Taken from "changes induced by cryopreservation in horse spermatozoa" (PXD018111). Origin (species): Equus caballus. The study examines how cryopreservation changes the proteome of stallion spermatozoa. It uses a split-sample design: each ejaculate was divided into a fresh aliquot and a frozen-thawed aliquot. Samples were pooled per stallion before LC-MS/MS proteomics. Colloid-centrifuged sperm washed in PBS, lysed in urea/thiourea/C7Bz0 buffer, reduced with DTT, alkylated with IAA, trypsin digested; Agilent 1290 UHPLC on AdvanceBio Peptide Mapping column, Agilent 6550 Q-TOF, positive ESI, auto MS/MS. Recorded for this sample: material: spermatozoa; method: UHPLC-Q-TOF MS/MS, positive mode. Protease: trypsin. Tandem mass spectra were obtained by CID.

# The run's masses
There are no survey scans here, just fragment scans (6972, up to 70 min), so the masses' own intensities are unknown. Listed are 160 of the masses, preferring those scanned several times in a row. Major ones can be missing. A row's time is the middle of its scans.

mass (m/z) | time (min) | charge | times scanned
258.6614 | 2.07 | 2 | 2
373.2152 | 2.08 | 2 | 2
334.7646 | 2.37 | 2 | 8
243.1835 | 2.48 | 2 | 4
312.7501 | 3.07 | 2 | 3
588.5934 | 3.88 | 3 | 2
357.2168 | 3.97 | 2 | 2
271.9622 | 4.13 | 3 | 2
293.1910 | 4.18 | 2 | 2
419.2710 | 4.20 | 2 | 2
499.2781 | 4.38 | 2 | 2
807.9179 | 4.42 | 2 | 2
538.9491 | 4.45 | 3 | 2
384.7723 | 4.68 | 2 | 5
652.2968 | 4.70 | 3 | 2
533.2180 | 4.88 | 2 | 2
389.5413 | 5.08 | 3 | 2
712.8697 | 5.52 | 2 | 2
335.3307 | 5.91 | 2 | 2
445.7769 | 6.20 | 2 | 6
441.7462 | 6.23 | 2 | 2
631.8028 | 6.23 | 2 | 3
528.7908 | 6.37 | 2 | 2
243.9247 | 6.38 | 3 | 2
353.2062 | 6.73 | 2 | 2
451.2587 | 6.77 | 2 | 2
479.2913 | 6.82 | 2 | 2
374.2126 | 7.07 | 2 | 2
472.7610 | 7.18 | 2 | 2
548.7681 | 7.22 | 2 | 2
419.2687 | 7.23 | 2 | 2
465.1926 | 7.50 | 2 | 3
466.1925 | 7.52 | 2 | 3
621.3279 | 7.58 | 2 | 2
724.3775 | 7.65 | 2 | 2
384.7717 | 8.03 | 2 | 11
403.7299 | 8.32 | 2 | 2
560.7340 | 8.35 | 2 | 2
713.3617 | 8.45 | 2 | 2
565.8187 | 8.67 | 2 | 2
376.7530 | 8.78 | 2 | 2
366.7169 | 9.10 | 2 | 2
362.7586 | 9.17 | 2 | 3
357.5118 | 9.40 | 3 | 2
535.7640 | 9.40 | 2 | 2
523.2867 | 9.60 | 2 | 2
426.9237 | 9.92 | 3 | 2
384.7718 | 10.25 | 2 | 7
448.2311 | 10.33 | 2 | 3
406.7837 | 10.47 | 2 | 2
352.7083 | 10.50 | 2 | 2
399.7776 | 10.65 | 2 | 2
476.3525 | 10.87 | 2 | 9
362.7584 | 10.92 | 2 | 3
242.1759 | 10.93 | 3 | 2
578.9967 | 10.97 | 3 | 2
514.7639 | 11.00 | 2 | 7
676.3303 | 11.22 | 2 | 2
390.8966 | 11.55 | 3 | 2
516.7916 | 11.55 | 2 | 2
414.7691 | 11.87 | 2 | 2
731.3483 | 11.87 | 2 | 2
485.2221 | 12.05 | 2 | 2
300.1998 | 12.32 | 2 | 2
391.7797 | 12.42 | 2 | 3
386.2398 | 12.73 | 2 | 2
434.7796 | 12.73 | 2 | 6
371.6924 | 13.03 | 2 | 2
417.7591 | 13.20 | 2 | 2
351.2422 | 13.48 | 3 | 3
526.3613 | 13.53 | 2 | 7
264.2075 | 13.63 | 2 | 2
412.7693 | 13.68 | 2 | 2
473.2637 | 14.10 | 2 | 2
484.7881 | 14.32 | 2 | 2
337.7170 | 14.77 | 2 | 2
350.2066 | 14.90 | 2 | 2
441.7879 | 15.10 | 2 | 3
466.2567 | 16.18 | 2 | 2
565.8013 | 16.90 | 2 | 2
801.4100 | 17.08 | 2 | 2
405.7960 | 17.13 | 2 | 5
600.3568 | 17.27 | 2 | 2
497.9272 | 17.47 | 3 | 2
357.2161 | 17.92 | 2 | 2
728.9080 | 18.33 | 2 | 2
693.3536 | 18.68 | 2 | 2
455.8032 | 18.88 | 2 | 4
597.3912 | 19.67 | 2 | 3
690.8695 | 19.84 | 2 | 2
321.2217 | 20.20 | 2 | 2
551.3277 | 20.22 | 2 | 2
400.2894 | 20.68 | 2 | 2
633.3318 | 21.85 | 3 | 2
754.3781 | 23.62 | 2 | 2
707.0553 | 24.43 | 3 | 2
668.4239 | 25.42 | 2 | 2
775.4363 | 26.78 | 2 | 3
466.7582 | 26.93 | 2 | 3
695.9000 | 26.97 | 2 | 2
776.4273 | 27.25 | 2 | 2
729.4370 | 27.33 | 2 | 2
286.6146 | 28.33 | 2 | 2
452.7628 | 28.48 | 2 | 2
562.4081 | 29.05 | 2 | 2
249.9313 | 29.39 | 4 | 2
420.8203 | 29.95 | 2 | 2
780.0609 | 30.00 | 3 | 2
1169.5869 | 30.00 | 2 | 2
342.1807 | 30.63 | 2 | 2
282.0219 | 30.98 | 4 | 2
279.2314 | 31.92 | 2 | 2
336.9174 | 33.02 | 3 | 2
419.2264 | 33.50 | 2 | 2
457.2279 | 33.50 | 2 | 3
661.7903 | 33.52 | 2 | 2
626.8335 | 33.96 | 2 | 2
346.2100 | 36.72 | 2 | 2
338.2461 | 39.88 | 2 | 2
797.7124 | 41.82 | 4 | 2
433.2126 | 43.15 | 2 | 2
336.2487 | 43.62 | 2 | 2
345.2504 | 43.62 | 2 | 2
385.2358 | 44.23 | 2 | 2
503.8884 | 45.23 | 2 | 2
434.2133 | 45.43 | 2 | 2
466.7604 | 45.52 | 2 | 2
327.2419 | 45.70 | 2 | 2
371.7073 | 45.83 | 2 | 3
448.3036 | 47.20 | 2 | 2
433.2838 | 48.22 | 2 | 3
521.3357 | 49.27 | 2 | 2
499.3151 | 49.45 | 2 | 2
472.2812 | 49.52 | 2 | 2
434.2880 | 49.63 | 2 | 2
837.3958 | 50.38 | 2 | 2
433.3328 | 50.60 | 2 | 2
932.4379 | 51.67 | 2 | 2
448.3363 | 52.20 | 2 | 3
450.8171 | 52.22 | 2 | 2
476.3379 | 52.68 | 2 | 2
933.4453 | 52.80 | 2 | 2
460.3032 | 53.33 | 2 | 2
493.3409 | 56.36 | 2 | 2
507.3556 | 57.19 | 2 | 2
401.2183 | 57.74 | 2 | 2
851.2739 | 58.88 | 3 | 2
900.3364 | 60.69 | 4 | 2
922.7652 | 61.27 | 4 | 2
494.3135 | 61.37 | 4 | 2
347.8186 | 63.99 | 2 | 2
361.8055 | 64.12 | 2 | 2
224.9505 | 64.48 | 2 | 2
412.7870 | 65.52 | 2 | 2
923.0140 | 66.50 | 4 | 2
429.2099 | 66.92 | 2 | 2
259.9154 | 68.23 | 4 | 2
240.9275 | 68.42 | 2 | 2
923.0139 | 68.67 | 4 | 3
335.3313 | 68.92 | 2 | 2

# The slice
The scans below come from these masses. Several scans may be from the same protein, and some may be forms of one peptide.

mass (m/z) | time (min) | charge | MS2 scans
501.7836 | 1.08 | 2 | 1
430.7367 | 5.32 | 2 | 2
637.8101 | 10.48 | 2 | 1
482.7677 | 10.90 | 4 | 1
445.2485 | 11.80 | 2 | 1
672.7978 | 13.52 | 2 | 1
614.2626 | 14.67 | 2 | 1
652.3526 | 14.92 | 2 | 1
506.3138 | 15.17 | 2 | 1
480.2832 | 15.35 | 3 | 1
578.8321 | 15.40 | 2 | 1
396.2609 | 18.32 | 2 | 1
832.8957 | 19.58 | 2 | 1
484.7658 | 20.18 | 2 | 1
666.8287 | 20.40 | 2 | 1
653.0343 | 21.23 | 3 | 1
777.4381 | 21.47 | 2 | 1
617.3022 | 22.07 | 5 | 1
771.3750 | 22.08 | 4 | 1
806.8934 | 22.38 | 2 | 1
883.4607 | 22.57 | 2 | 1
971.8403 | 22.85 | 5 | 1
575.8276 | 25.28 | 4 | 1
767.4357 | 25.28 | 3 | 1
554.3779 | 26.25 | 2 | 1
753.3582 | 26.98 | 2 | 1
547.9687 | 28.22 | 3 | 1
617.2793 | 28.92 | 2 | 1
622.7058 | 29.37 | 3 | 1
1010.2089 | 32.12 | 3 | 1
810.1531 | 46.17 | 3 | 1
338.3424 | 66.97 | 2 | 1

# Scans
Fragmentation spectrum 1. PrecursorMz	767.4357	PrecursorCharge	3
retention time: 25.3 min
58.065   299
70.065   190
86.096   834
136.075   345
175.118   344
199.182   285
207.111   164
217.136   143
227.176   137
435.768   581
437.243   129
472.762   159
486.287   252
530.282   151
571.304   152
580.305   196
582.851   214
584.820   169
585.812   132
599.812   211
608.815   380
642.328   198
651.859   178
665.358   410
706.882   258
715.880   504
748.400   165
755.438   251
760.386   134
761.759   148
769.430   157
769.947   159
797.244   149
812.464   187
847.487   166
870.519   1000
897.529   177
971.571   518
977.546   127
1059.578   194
Fragment assignments:
175.12	y1+ +R
870.52	y7+
435.77	y7++
971.57	y8+ +T
486.29	y8++
760.39	b7+
437.24	b8++ +I
472.76	b9++ +A
580.31	b12++ +GGT
608.82	b13++ +G
665.36	b14++ +I
715.88	b15++ +T
571.30	b12-H2O++
599.81	b13-H2O++
706.88	b15-H2O++
761.76	parent-NH3+++
199.18	int LI-CO
227.18	int LI
70.07	imm P
86.10	imm L/I
What it could be:
* LAHHLGMIAGGTGITPMLQLIR | 0.90
Protein: NADH-cytochrome b5 reductase (CYB5R2, A0A9L0TM57)

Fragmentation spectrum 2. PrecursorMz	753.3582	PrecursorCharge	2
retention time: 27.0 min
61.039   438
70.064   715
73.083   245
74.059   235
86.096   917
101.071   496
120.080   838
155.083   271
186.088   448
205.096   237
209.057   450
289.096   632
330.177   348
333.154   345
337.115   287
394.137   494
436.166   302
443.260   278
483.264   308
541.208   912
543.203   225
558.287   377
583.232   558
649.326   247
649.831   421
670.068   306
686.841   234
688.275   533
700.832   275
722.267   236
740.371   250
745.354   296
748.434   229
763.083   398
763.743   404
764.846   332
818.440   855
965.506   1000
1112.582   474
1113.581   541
Fragment assignments:
209.06	y2+ +CS
337.12	y3+ +Q
394.14	y4+ +G
541.21	y5+ +F
688.28	y6+ +F
330.18	b4+
443.26	b5+ +L
558.29	b6+ +D
818.44	b8+ +FL
965.51	b9+ +F
483.26	b9++
1112.58	b10+ +F
649.33	b12++ +GQ
700.83	b13++ +C
186.09	int GQ
205.10	int FG
289.10	int GQC
333.15	int FGQ
436.17	int FGQC
86.10	imm L/I
101.07	imm Q
120.08	imm F
1113.58	b10+ isotope
What it could be:
* SGGKLDFLFFGQCS | 0.99
Protein: Kazal-like domain-containing protein (LOC106781590, A0A3Q2I1A3)

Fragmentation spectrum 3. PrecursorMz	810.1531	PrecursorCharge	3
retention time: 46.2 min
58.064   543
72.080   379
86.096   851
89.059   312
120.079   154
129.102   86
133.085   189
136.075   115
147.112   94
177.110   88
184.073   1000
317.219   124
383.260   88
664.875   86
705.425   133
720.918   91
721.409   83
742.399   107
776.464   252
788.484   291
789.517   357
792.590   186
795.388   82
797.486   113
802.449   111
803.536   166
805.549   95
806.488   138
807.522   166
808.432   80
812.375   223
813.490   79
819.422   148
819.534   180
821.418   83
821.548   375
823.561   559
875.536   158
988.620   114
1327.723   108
Fragment assignments:
147.11	y1+ +K
317.22	y3+ +GL
705.43	y6+ +QIF
776.46	y7+ +A
875.54	y8+ +V
988.62	y9+ +L
1327.72	b14+
129.10	y1-H2O+
72.08	imm V
86.10	imm L/I
120.08	imm F
What it could be:
* GAFGTLNQLGIVVGILVAQIFGLK | 0.90
Protein: Solute carrier family 2, facilitated glucose transporter member 3 (SLC2A3, A0A9L0RYT5)

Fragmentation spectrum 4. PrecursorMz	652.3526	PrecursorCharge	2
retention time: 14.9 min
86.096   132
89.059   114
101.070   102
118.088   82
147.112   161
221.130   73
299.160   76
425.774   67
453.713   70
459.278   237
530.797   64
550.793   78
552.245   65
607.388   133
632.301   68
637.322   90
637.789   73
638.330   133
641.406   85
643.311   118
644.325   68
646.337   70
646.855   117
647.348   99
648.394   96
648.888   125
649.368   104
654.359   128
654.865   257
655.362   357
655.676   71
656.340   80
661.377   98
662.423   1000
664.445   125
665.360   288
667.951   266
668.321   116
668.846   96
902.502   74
Fragment assignments:
147.11	y1+ +K
661.38	y5+
902.50	y7+ +LQ
550.79	y9-NH3++
86.10	imm L/I
101.07	imm Q
What it could be:
* VSSQLQQTWVK | 0.90
Protein: Fibrous sheath CABYR binding protein (A0A9L0TGR2)

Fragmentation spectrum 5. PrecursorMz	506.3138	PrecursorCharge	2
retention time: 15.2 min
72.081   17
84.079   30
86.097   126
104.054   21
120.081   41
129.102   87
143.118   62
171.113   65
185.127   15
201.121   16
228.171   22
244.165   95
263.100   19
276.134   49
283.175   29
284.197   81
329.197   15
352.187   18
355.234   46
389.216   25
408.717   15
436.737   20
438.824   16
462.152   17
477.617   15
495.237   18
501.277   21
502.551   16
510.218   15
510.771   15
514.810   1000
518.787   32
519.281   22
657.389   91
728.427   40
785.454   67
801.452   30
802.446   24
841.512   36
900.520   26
Fragment assignments:
657.39	y7+
329.20	y7++
728.43	y8+ +A
841.51	y9+ +I
171.11	b2+ +AV
284.20	b3+ +I
355.23	b4+ +A
129.10	y1-H2O+
143.12	a2+
72.08	imm V
84.08	imm K-NH3
86.10	imm L/I
What it could be:
* AVIAPSAVVGK | 0.90
Protein: NADH dehydrogenase [ubiquinone] 1 beta subcomplex subunit 11, mitochondrial (NDUFB11, A0A9L0RT56)

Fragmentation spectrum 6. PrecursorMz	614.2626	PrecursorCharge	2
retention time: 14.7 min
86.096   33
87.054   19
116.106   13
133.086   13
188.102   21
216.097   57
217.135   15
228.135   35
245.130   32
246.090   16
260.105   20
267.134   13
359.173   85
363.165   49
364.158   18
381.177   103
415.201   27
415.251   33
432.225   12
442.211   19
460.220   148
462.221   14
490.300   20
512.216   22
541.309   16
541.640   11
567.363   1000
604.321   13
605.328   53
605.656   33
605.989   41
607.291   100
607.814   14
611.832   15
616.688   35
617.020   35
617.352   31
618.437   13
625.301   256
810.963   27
Fragment assignments:
364.16	y3+ +C[+57.0215]GK
260.11	b2+ +C[+57.0215]V
607.29	y5-NH3+
86.10	imm L/I
87.05	imm N
What it could be:
* C[+57.0215]VDDNIFC[+57.0215]GK | 0.60
Protein: Disintegrin and metalloproteinase domain-containing protein 1a-like (LOC100057504, F7D753), if the peptide is right

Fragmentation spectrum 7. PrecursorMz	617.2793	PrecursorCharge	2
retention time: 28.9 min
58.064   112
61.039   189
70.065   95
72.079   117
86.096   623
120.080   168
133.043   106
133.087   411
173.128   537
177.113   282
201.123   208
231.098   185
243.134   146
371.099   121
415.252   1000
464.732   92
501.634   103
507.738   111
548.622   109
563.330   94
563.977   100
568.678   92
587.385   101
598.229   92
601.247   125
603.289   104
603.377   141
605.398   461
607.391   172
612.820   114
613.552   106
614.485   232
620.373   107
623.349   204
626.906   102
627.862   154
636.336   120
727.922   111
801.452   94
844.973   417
Fragment assignments:
598.23	y5+
636.34	b5+
201.12	a2+
86.10	imm L/I
120.08	imm F
133.04	imm C(cam)
What it could be:
* LDFLFFGQC[+57.0215]S | 0.60
Protein: Kazal-like domain-containing protein (LOC106781590, A0A3Q2I1A3), if the peptide is right

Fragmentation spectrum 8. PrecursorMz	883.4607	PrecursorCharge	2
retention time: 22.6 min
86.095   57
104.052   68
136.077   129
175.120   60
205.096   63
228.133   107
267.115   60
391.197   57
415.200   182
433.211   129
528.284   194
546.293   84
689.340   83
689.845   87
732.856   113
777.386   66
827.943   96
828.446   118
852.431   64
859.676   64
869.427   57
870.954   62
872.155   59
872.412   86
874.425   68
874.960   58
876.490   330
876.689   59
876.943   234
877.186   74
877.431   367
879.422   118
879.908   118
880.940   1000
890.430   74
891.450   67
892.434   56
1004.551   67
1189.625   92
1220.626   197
Fragment assignments:
175.12	y1+ +R
876.49	y8+
1004.55	y9+ +Q
1220.63	y11+ +SE
433.21	b4+
546.29	b5+ +I
890.43	b8+ +SEQ
415.20	b4-H2O+
528.28	b5-H2O+
872.41	b8-H2O+
874.96	parent-NH3++
86.10	imm L/I
104.05	imm M
136.08	imm Y
What it could be:
* SLMTISEQPSAYLAVR | 0.90
Protein: Cylicin N-terminal domain-containing protein (LOC100062681, A0A3Q2IFN4)

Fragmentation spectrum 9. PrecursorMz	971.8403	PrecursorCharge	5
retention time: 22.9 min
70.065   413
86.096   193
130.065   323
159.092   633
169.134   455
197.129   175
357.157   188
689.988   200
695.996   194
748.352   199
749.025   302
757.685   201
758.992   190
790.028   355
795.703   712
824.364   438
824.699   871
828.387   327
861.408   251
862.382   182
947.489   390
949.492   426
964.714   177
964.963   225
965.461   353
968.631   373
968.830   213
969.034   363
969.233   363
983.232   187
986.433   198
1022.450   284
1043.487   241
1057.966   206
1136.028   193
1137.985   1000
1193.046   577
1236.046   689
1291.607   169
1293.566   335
Fragment assignments:
1022.45	y16++
1057.97	y17++ +A
1137.99	y18++ +C[+57.0215]
758.99	y18+++
1236.05	y20++ +PV
824.36	y20+++
862.38	y21+++ +N
1136.03	b18++
757.69	b18+++
1193.05	b19++ +N
795.70	b19+++
169.13	int PV-CO
197.13	int PV
70.07	imm P
86.10	imm L/I
159.09	imm W
824.70	y20+++ isotope
What it could be:
* RPPNC[+57.0215]DIYKDVLHC[+57.0215]TNTWNPVC[+57.0215]ATDDITYHNIC[+57.0215]TFC[+57.0215]QQK | 0.60
Protein: Kazal-like domain-containing protein (LOC106781590, A0A3Q2I1A3), if the peptide is right

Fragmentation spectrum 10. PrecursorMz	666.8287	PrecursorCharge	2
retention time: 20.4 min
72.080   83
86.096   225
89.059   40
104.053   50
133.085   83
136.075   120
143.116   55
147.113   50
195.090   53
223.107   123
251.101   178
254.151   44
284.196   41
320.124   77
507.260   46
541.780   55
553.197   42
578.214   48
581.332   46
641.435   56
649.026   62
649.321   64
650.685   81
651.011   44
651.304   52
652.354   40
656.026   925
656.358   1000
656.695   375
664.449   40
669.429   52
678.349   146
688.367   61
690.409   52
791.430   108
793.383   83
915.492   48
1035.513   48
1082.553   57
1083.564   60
Fragment assignments:
147.11	y1+ +K
678.35	y6+
791.43	y7+ +I
1082.55	y10+ +SGF
541.78	y10++
251.10	b2+ +YS
320.12	b3-H2O+
223.11	a2+
86.10	imm L/I
104.05	imm M
136.08	imm Y
1083.56	y10+ isotope
What it could be:
* YSSGFITADMIK | 0.90
Protein: NADH-cytochrome b5 reductase (CYB5R2, A0A9L0TM57)

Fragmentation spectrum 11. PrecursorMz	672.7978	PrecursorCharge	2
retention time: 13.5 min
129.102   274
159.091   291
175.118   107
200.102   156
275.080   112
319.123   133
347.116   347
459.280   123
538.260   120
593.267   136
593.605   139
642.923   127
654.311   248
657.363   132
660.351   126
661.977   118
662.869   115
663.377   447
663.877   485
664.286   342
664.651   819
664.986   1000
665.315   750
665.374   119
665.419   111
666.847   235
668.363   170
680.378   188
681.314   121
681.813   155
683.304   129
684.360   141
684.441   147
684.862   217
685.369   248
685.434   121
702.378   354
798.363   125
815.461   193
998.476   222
Fragment assignments:
798.36	y7+
998.48	y9+ +SL
347.12	b2+ +WC[+57.0215]
129.10	y1-H2O+
319.12	a2+
664.29	parent-NH3++
159.09	imm W
What it could be:
* WC[+57.0215]SLTENYSGK | 0.60
Protein: a variant or close relative of Fibronectin type-II domain-containing protein (LOC100070087, A0A3Q2HNU3), if the peptide is right

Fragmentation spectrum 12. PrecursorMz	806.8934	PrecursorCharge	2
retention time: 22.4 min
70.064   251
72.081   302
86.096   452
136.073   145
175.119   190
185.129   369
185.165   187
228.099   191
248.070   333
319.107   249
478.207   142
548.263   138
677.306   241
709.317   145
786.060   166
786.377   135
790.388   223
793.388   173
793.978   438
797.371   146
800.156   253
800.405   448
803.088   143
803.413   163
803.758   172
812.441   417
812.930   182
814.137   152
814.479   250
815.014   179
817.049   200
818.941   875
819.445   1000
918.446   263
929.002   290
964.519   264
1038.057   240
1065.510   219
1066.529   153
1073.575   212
Fragment assignments:
175.12	y1+ +R
478.21	y4+ +DMG
677.31	y6+ +AQ
790.39	y7+ +L
918.45	y8+ +Q
1065.51	y9+ +F
185.13	b2+ +IA
548.26	b5+ +EYA
86.10	imm L/I
136.07	imm Y
What it could be:
* IAEYAFQLAQDMGR | 0.99
Protein: Isopropylmalate dehydrogenase-like domain-containing protein (LOC102148971, A0A9L0TBQ5)

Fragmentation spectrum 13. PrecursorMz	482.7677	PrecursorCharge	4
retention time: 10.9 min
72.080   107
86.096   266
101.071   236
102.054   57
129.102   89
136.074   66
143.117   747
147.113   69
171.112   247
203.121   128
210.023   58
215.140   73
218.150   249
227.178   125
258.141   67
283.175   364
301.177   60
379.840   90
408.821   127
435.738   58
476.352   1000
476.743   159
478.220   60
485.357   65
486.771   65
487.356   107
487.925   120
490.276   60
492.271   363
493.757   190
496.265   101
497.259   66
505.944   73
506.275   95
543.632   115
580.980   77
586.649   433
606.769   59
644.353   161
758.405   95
Fragment assignments:
147.11	y1+ +K
218.15	y2+ +A
758.41	y14++
505.94	y14+++
543.63	y15+++ +I
586.65	y16+++ +E
171.11	b2+ +GI
129.10	y1-H2O+
143.12	a2+
86.10	imm L/I
102.05	imm E
506.28	y14+++ isotope
What it could be:
* GIEIGTKGEKDIEKPDAK | 0.90
Protein: Cylicin N-terminal domain-containing protein (LOC100062681, A0A3Q2IFN4)

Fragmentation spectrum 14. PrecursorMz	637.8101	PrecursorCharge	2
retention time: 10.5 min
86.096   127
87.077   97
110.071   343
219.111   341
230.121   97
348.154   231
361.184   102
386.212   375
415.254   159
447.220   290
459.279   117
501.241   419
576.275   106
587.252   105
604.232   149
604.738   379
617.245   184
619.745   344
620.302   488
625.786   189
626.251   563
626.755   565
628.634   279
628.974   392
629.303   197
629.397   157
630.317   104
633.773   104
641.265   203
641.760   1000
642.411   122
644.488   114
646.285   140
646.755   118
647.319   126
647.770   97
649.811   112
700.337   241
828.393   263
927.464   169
Fragment assignments:
386.21	y3+ +PNR
501.24	y4+ +D
629.30	y5+ +Q
700.34	y6+ +A
828.39	y7+ +Q
927.46	y8+ +V
219.11	b2+ +AF
348.15	b3+ +E
447.22	b4+ +V
What it could be:
* AFEVQAQDPNR | 0.99
Protein: Solute carrier family 2, facilitated glucose transporter member 3 (SLC2A3, A0A9L0RYT5)

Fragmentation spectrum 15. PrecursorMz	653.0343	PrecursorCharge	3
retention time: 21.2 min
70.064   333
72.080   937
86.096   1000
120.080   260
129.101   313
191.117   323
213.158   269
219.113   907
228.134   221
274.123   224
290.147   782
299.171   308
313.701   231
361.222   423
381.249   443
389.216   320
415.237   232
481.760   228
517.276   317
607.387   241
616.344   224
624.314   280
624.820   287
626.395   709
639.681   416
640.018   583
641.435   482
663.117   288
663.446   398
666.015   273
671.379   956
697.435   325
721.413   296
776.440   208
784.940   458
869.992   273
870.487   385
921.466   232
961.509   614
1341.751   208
Fragment assignments:
961.51	y8+
1341.75	y12+
671.38	y12++
784.94	y14++ +QV
869.99	y16++ +AV
219.11	b2+ +FA
290.15	b3+ +A
389.22	b4+ +V
517.28	b5+ +Q
616.34	b6+ +V
129.10	y1-H2O+
191.12	a2+
361.22	a4+
228.13	int VQ
299.17	int AVQ
381.25	int VPIA
70.06	imm P
72.08	imm V
86.10	imm L/I
120.08	imm F
870.49	y16++ isotope
What it could be:
* FAAVQVPIAVPADQKFQK | 0.90
Protein: Calcium binding tyrosine phosphorylation regulated (CABYR, F7ATI8)

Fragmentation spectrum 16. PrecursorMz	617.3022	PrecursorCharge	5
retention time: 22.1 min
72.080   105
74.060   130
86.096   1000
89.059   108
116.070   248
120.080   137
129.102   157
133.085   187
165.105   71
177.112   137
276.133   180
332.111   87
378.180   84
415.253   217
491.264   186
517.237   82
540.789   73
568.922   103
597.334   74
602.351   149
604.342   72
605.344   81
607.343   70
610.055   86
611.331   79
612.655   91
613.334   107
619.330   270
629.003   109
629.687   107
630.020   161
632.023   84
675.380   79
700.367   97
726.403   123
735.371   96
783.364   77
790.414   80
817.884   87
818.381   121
Fragment assignments:
74.06	y1++ +K
378.18	y3+ +C[+57.0215]A
491.26	y4+ +I
604.34	y5+ +I
675.38	y6+ +A
790.41	y7+ +D
517.24	b8++
817.88	b14++
129.10	y1-H2O+
332.11	int TDD
72.08	imm V
86.10	imm L/I
818.38	b14++ isotope
What it could be:
* LQDKNHC[+57.0215]HVAC[+57.0215]SALLTDDLTDAIIC[+57.0215]AK | 0.90
Protein: Lysozyme D1 (LOC100055156, F7DXW1)

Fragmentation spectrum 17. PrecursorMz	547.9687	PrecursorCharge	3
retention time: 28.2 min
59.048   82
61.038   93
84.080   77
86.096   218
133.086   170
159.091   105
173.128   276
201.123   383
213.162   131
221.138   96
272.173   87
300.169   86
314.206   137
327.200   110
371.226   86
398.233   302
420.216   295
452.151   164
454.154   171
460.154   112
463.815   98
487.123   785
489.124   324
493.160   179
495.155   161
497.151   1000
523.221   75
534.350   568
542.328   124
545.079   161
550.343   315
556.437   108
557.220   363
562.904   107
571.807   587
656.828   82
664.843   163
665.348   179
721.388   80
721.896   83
Fragment assignments:
272.17	y2+ +PR
571.81	y10++
664.84	y11++ +W
721.39	y12++ +L
201.12	b2+ +SL
314.21	b3+ +L
173.13	a2+
86.10	imm L/I
159.09	imm W
665.35	y11++ isotope
721.90	y12++ isotope
What it could be:
* SLLWPGLTFFHAPR | 0.90
Protein: Radial spoke head protein 9 homolog (RSPH9, A0A9L0TK33)

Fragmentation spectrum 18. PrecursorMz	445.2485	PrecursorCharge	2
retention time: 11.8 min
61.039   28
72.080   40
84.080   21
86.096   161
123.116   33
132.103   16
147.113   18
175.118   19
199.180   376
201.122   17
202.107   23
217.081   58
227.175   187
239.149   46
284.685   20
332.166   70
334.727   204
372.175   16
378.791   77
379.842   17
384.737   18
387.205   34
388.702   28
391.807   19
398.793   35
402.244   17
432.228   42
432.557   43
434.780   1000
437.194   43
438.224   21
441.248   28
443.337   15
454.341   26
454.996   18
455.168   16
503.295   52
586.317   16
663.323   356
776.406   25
Fragment assignments:
175.12	y1+ +R
402.24	y3+ +NI
503.30	y4+ +T
663.32	y5+ +C[+57.0215]
332.17	y5++
776.41	y6+ +I
388.70	y6++
227.18	b2+ +LI
387.21	b3+ +C[+57.0215]
199.18	a2+
86.10	imm L/I
What it could be:
* LIC[+57.0215]TNIR | 0.95
Protein: Disintegrin and metalloproteinase domain-containing protein 1a-like (LOC100057504, F7D753)

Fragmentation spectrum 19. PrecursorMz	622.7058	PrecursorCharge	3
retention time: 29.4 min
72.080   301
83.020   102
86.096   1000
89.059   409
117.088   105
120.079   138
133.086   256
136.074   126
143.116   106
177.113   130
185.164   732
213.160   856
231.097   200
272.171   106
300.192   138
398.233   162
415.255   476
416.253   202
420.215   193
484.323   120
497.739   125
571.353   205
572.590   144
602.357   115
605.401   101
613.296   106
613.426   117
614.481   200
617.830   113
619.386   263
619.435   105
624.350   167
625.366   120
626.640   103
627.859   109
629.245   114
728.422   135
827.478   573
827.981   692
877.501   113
Fragment assignments:
272.17	y2+ +PR
484.32	y4+ +VI
571.35	y5+ +S
827.48	y15++
213.16	b2+ +LV
300.19	b3+ +S
185.16	a2+
72.08	imm V
86.10	imm L/I
827.98	y15++ isotope
What it could be:
* LVSIIDQIDKAVSVIPR | 0.90
Protein: Radial spoke head protein 9 homolog (RSPH9, A0A9L0TK33)

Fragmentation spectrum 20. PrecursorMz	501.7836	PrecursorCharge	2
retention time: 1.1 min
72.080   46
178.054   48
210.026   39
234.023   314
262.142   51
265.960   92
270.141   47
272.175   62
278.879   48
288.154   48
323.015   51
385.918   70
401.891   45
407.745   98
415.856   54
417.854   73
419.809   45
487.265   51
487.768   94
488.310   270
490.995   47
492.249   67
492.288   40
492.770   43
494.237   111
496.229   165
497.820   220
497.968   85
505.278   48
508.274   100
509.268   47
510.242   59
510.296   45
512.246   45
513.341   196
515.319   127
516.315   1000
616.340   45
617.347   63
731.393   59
Fragment assignments:
272.18	y2+ +PR
616.34	y5+ +SKE
407.75	y7++ +VV
288.15	b3+ +TSV
731.39	b7+
270.14	b3-H2O+
492.77	parent-H2O++
72.08	imm V
What it could be:
* TSVVSKEPR | 0.90
Protein: Calcium-binding tyrosine phosphorylation-regulated protein (CABYR, A0A3Q2H8I8)

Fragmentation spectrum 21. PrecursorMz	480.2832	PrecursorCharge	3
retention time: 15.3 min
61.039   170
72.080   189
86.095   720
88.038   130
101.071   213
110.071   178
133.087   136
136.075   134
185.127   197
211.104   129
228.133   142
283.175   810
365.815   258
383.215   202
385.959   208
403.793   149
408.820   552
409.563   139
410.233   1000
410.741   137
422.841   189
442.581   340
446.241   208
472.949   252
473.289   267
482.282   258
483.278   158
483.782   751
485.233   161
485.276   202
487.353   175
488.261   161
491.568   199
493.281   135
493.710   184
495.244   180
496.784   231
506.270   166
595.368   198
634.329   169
Fragment assignments:
383.22	y3+ +HAR
482.28	y4+ +V
595.37	y5+ +I
496.78	y9++
410.23	y11+++ +HV
72.08	imm V
86.10	imm L/I
101.07	imm Q
110.07	imm H
What it could be:
* LPHVTPAQIVHAR | 0.90
Protein: Radial spoke head 6 homolog A (RSPH6A, A0A5F5PIM7)

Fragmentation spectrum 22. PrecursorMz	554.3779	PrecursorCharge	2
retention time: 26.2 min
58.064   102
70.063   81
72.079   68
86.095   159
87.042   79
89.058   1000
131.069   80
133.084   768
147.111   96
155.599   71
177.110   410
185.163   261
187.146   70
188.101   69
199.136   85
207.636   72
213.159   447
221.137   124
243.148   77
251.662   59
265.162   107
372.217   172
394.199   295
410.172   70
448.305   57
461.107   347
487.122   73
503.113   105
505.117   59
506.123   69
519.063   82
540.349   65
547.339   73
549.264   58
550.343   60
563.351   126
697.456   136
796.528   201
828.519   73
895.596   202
Fragment assignments:
147.11	y1+ +K
697.46	y6+
796.53	y7+ +V
895.60	y8+ +V
448.31	y8++
213.16	b2+ +VL
185.16	a2+
70.06	imm P
72.08	imm V
86.10	imm L/I
What it could be:
* VLVVNLPILK | 0.90
Protein: Dynein axonemal heavy chain 10 (DNAH10, A0A3Q2H5S1)

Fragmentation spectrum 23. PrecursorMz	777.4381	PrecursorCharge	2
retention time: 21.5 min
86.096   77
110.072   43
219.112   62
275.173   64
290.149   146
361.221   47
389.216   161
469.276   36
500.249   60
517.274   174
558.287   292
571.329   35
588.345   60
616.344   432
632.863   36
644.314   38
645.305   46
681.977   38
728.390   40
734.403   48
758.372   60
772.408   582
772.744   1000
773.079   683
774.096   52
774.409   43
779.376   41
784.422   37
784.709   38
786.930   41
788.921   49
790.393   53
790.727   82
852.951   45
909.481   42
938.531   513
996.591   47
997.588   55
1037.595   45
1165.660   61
Compared with scan 15, the neutral mass is about 403.22 Da lighter. Shared peaks include scan 15's b2+, b3+, b4+, b5+ and b6+. Shifted by that mass: that scan's y8+ to 558.29 (y5+ here), y12+ to 938.53 (y9+ here).
Fragment assignments:
275.17	y2+ +QK
558.29	y5+ +PAD
728.39	y7+ +AV
938.53	y9+ +PI
1037.60	y10+ +V
1165.66	y11+ +Q
632.86	y12++ +V
219.11	b2+ +FA
290.15	b3+ +A
389.22	b4+ +V
517.27	b5+ +Q
616.34	b6+ +V
996.59	b10+
500.25	b5-NH3+
361.22	a4+
588.35	a6+
86.10	imm L/I
997.59	b10+ isotope
What it could be:
* FAAVQVPIAVPADQK | 0.99
Protein: Calcium binding tyrosine phosphorylation regulated (CABYR, F7ATI8)

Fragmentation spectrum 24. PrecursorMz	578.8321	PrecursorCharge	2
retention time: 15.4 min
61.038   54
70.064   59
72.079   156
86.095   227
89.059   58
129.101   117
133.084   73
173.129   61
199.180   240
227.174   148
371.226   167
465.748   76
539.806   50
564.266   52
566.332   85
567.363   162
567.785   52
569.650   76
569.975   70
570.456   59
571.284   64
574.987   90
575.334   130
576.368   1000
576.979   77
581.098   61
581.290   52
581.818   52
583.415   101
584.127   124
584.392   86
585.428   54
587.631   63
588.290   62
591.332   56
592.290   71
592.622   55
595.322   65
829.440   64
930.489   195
Fragment assignments:
588.29	y5+
829.44	y7+ +LQ
930.49	y8+ +T
465.75	y8++
227.17	b2+ +LI
129.10	y1-H2O+
199.18	a2+
70.06	imm P
86.10	imm L/I
What it could be:
* LITLQNPETK | 0.90
Protein: NADH-cytochrome b5 reductase (CYB5R2, A0A9L0TM57)

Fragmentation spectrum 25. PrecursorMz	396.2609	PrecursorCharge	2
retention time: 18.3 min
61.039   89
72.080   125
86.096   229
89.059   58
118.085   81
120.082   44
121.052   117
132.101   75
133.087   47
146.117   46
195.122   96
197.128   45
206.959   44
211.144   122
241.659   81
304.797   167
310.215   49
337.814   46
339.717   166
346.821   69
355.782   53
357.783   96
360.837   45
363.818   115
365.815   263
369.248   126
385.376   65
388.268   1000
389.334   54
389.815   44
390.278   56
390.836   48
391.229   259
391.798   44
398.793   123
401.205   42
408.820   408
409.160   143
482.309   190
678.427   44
Fragment assignments:
482.31	y4+
241.66	y4++
678.43	y6+ +PV
339.72	y6++
211.14	b2+ +LP
310.22	b3+ +V
72.08	imm V
86.10	imm L/I
What it could be:
* LPVPPLR | 0.60
Protein: Carnitine O-acetyltransferase (CRAT, A0A9L0RUL7), if the peptide is right

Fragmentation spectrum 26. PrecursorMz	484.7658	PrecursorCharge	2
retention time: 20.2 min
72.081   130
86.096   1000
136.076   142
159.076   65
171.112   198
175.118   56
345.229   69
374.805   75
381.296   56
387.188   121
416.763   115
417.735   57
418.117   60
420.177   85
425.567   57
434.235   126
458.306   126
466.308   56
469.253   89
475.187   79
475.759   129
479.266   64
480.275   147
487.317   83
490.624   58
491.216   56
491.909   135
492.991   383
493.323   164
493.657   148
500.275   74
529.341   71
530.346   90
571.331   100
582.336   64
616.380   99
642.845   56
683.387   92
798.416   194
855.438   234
Fragment assignments:
175.12	y1+ +R
469.25	y3+ +FF
582.34	y4+ +I
683.39	y5+ +T
798.42	y6+ +D
855.44	y7+ +G
171.11	b2+ +IG
387.19	b4+ +DT
500.28	b5+ +I
475.76	parent-H2O++
86.10	imm L/I
What it could be:
* IGDTIFFR | 0.99
Protein: NADH-cytochrome b5 reductase (CYB5R2, A0A9L0TM57)

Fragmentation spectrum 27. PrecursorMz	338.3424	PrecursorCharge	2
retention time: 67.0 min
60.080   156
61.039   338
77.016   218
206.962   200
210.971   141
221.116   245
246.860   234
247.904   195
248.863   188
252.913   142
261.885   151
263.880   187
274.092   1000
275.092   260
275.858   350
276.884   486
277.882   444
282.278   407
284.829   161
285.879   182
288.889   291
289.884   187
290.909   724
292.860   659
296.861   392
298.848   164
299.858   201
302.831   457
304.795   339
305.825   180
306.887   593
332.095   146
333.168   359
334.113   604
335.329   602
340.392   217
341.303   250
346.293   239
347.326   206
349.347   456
Fragment assignments: none made
What it could be: no peptide assigned

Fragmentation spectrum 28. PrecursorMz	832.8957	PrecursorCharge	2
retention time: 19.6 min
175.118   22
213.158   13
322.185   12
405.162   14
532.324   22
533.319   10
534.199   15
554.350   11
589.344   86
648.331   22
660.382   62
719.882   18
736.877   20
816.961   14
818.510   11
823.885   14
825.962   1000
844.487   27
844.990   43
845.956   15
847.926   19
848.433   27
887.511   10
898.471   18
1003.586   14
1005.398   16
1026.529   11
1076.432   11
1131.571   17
Fragment assignments:
175.12	y1+ +R
322.19	y2+ +F
532.32	y4+ +PL
589.34	y5+ +G
660.38	y6+ +A
887.51	y8+ +NI
1131.57	y10+ +ED
405.16	b4+
534.20	b5+ +E
1005.40	b9+
1076.43	b10+ +A
823.89	parent-H2O++
What it could be:
* STDTEEDNIAGPLFR | 0.99
Protein: Calcium-binding tyrosine phosphorylation-regulated protein (CABYR, A0A3Q2H8I8)

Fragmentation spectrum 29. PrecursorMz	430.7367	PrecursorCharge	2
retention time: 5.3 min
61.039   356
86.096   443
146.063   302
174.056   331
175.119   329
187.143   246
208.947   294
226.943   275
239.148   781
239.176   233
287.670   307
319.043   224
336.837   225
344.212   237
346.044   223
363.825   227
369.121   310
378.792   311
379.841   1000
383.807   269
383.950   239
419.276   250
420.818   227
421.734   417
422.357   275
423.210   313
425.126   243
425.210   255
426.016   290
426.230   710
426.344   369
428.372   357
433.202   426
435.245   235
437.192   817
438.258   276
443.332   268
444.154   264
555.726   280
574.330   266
Fragment assignments:
175.12	y1+ +R
574.33	y5+
287.67	y5++
344.21	y6++ +I
174.06	b1+ +[+42.0106]-M
146.06	a1+
421.73	parent-H2O++
86.10	imm L/I
What it could be:
* [+42.0106]-MISSKPR | 0.90
Protein: Calcium-binding tyrosine phosphorylation-regulated protein (CABYR, A0A3Q2H8I8)

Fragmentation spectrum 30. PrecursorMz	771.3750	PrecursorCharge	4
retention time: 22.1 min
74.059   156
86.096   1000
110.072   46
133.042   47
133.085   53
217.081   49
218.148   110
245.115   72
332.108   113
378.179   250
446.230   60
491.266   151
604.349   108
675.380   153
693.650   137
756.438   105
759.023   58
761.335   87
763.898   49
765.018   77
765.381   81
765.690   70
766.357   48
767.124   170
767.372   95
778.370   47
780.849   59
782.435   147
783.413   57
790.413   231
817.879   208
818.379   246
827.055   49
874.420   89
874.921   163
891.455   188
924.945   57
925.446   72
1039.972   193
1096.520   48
The same neutral mass as scan 16, at another charge and at about the same time. Shared peaks include that scan's b14++, y1++, y3+, y4+, y5+, y6+ and y7+.
Fragment assignments:
74.06	y1++ +K
218.15	y2+ +A
378.18	y3+ +C[+57.0215]
491.27	y4+ +I
604.35	y5+ +I
675.38	y6+ +A
790.41	y7+ +D
891.46	y8+ +T
446.23	y8++
761.34	b13++
817.88	b14++ +L
874.42	b15++ +L
924.95	b16++ +T
1039.97	b18++ +DD
693.65	b18+++
1096.52	b19++ +L
765.02	b20+++ +T
827.06	b22+++ +DA
767.12	parent-NH3++++
217.08	int TD
332.11	int TDD
86.10	imm L/I
110.07	imm H
133.04	imm C(cam)
767.37	parent-NH3++++ isotope
818.38	b14++ isotope
874.92	b15++ isotope
925.45	b16++ isotope
What it could be:
* LQDKNHC[+57.0215]HVAC[+57.0215]SALLTDDLTDAIIC[+57.0215]AK | 0.99
Protein: Lysozyme D1 (LOC100055156, F7DXW1)

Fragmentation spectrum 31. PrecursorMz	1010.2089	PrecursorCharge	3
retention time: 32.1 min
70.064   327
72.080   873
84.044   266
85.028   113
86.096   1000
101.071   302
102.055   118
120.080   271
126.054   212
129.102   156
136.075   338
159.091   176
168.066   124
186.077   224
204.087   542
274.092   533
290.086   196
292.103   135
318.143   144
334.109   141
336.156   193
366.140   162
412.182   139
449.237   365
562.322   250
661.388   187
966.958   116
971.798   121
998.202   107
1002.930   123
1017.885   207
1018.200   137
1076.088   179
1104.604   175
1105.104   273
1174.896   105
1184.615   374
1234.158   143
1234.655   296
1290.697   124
Fragment assignments:
1076.09	y20++
1104.60	y21++ +G
1184.62	y22++ +C[+57.0215]
1234.16	y23++ +V
1290.70	y24++ +L
336.16	b3+ +STF
449.24	b4+ +I
562.32	b5+ +L
661.39	b6+ +V
129.10	y1-H2O+
318.14	b3-H2O+
70.06	imm P
72.08	imm V
84.04	imm E-H2O
86.10	imm L/I
101.07	imm Q
102.06	imm E
120.08	imm F
136.08	imm Y
1105.10	y21++ isotope
1234.66	y23++ isotope
What it could be:
* STFILVC[+57.0215]GPLALIQTAAHPNLETLGYTK | 0.60
Protein: NADH-cytochrome b5 reductase (CYB5R2, A0A9L0TM57), if the peptide is right

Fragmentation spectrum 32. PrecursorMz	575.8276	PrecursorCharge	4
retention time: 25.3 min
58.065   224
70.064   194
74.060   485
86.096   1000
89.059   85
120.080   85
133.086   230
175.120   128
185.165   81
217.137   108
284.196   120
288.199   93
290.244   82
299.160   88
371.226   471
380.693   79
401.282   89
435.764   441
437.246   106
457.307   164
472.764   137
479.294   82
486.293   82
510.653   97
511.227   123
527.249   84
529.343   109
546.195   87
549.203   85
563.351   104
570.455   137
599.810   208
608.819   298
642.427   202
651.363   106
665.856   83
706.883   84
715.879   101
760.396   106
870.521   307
The same neutral mass as scan 1, in a different charge state and at about the same time. Shared peaks include scan 1's b8++, b9++, b13++, b15++, y1+, y7+, y7++ and y8++.
Fragment assignments:
175.12	y1+ +R
288.20	y2+ +I
401.28	y3+ +L
529.34	y4+ +Q
642.43	y5+ +L
870.52	y7+ +PM
435.76	y7++
486.29	y8++ +T
760.40	b7+
380.69	b7++
437.25	b8++ +I
472.76	b9++ +A
608.82	b13++
715.88	b15++ +IT
599.81	b13-H2O++
706.88	b15-H2O++
70.06	imm P
74.06	imm T
86.10	imm L/I
What it could be:
* LAHHLGMIAGGTGITPMLQLIR | 0.99
Protein: NADH-cytochrome b5 reductase (CYB5R2, A0A9L0TM57)

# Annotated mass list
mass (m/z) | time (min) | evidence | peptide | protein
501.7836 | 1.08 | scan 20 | TSVVSKEPR | CABYR
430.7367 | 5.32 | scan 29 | [+42.0106]-MISSKPR | CABYR
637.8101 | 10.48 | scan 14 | AFEVQAQDPNR | SLC2A3
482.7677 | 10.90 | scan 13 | GIEIGTKGEKDIEKPDAK | Cylicin N-terminal domain-containing protein (A0A3Q2IFN4)
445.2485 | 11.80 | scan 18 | LIC[+57.0215]TNIR | Disintegrin and metalloproteinase domain-containing protein 1a-like (F7D753)
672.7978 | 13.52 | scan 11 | WC[+57.0215]SLTENYSGK (uncertain) | a variant or close relative of Fibronectin type-II domain-containing protein (A0A3Q2HNU3), if the peptide is right
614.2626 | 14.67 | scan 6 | C[+57.0215]VDDNIFC[+57.0215]GK (uncertain) | Disintegrin and metalloproteinase domain-containing protein 1a-like (F7D753), if the peptide is right
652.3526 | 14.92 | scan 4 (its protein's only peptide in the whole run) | VSSQLQQTWVK | Fibrous sheath CABYR binding protein (A0A9L0TGR2) (rests on one peptide)
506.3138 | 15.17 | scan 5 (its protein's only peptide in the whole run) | AVIAPSAVVGK | NDUFB11 (rests on one peptide)
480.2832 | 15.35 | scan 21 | LPHVTPAQIVHAR | RSPH6A
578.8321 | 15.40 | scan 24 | LITLQNPETK | CYB5R2
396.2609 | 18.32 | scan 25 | LPVPPLR (uncertain) | CRAT, if the peptide is right
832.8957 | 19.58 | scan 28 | STDTEEDNIAGPLFR | CABYR
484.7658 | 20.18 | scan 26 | IGDTIFFR | CYB5R2
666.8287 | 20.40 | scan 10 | YSSGFITADMIK | CYB5R2
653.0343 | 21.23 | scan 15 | FAAVQVPIAVPADQKFQK | CABYR
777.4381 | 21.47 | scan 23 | FAAVQVPIAVPADQK | CABYR
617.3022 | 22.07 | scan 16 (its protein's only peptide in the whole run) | LQDKNHC[+57.0215]HVAC[+57.0215]SALLTDDLTDAIIC[+57.0215]AK | Lysozyme D1 (F7DXW1) (rests on one peptide)
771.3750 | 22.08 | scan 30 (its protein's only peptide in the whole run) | LQDKNHC[+57.0215]HVAC[+57.0215]SALLTDDLTDAIIC[+57.0215]AK | Lysozyme D1 (F7DXW1) (rests on one peptide)
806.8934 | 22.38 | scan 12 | IAEYAFQLAQDMGR | Isopropylmalate dehydrogenase-like domain-containing protein (A0A9L0TBQ5)
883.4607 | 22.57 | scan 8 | SLMTISEQPSAYLAVR | Cylicin N-terminal domain-containing protein (A0A3Q2IFN4)
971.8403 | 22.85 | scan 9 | RPPNC[+57.0215]DIYKDVLHC[+57.0215]TNTWNPVC[+57.0215]ATDDITYHNIC[+57.0215]TFC[+57.0215]QQK (uncertain) | Kazal-like domain-containing protein (A0A3Q2I1A3), if the peptide is right
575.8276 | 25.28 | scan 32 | LAHHLGMIAGGTGITPMLQLIR | CYB5R2
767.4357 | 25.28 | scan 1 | LAHHLGMIAGGTGITPMLQLIR | CYB5R2
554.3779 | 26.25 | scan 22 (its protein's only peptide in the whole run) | VLVVNLPILK | DNAH10 (rests on one peptide)
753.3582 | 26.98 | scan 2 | SGGKLDFLFFGQCS | Kazal-like domain-containing protein (A0A3Q2I1A3)
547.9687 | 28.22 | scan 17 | SLLWPGLTFFHAPR | RSPH9
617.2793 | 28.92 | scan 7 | LDFLFFGQC[+57.0215]S (uncertain) | Kazal-like domain-containing protein (A0A3Q2I1A3), if the peptide is right
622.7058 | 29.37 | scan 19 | LVSIIDQIDKAVSVIPR | RSPH9
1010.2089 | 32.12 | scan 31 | STFILVC[+57.0215]GPLALIQTAAHPNLETLGYTK (uncertain) | CYB5R2, if the peptide is right
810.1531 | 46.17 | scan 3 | GAFGTLNQLGIVVGILVAQIFGLK | SLC2A3
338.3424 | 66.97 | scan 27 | unknown | -

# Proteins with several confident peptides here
- Scans 1, 10, 24, 26 and 32: 4 peptides of NADH-cytochrome b5 reductase (CYB5R2, A0A9L0TM57). These scans cover residues 37-46, 140-147, 175-196 and 252-263 of its 305 residues. Scan 31 may belong here too.
- Scans 3 and 14: 2 peptides of Solute carrier family 2, facilitated glucose transporter member 3 (SLC2A3, A0A9L0RYT5). These scans cover residues 168-191 and 480-490 of its 512 residues.
- Scans 8 and 13: 2 peptides of Cylicin N-terminal domain-containing protein (LOC100062681, A0A3Q2IFN4). These scans cover residues 80-95 and 160-177 of its 398 residues.
- Scans 15 and 23: 2 peptides of Calcium binding tyrosine phosphorylation regulated (CABYR, F7ATI8). These scans cover residues 195-212 of its 283 residues.
- Scans 17 and 19: 2 peptides of Radial spoke head protein 9 homolog (RSPH9, A0A9L0TK33). These scans cover residues 140-156 and 241-254 of its 416 residues.
- Scans 20, 28 and 29: 3 peptides of Calcium-binding tyrosine phosphorylation-regulated protein (CABYR, A0A3Q2H8I8). These scans cover residues 1-7, 90-98 and 103-117 of its 482 residues.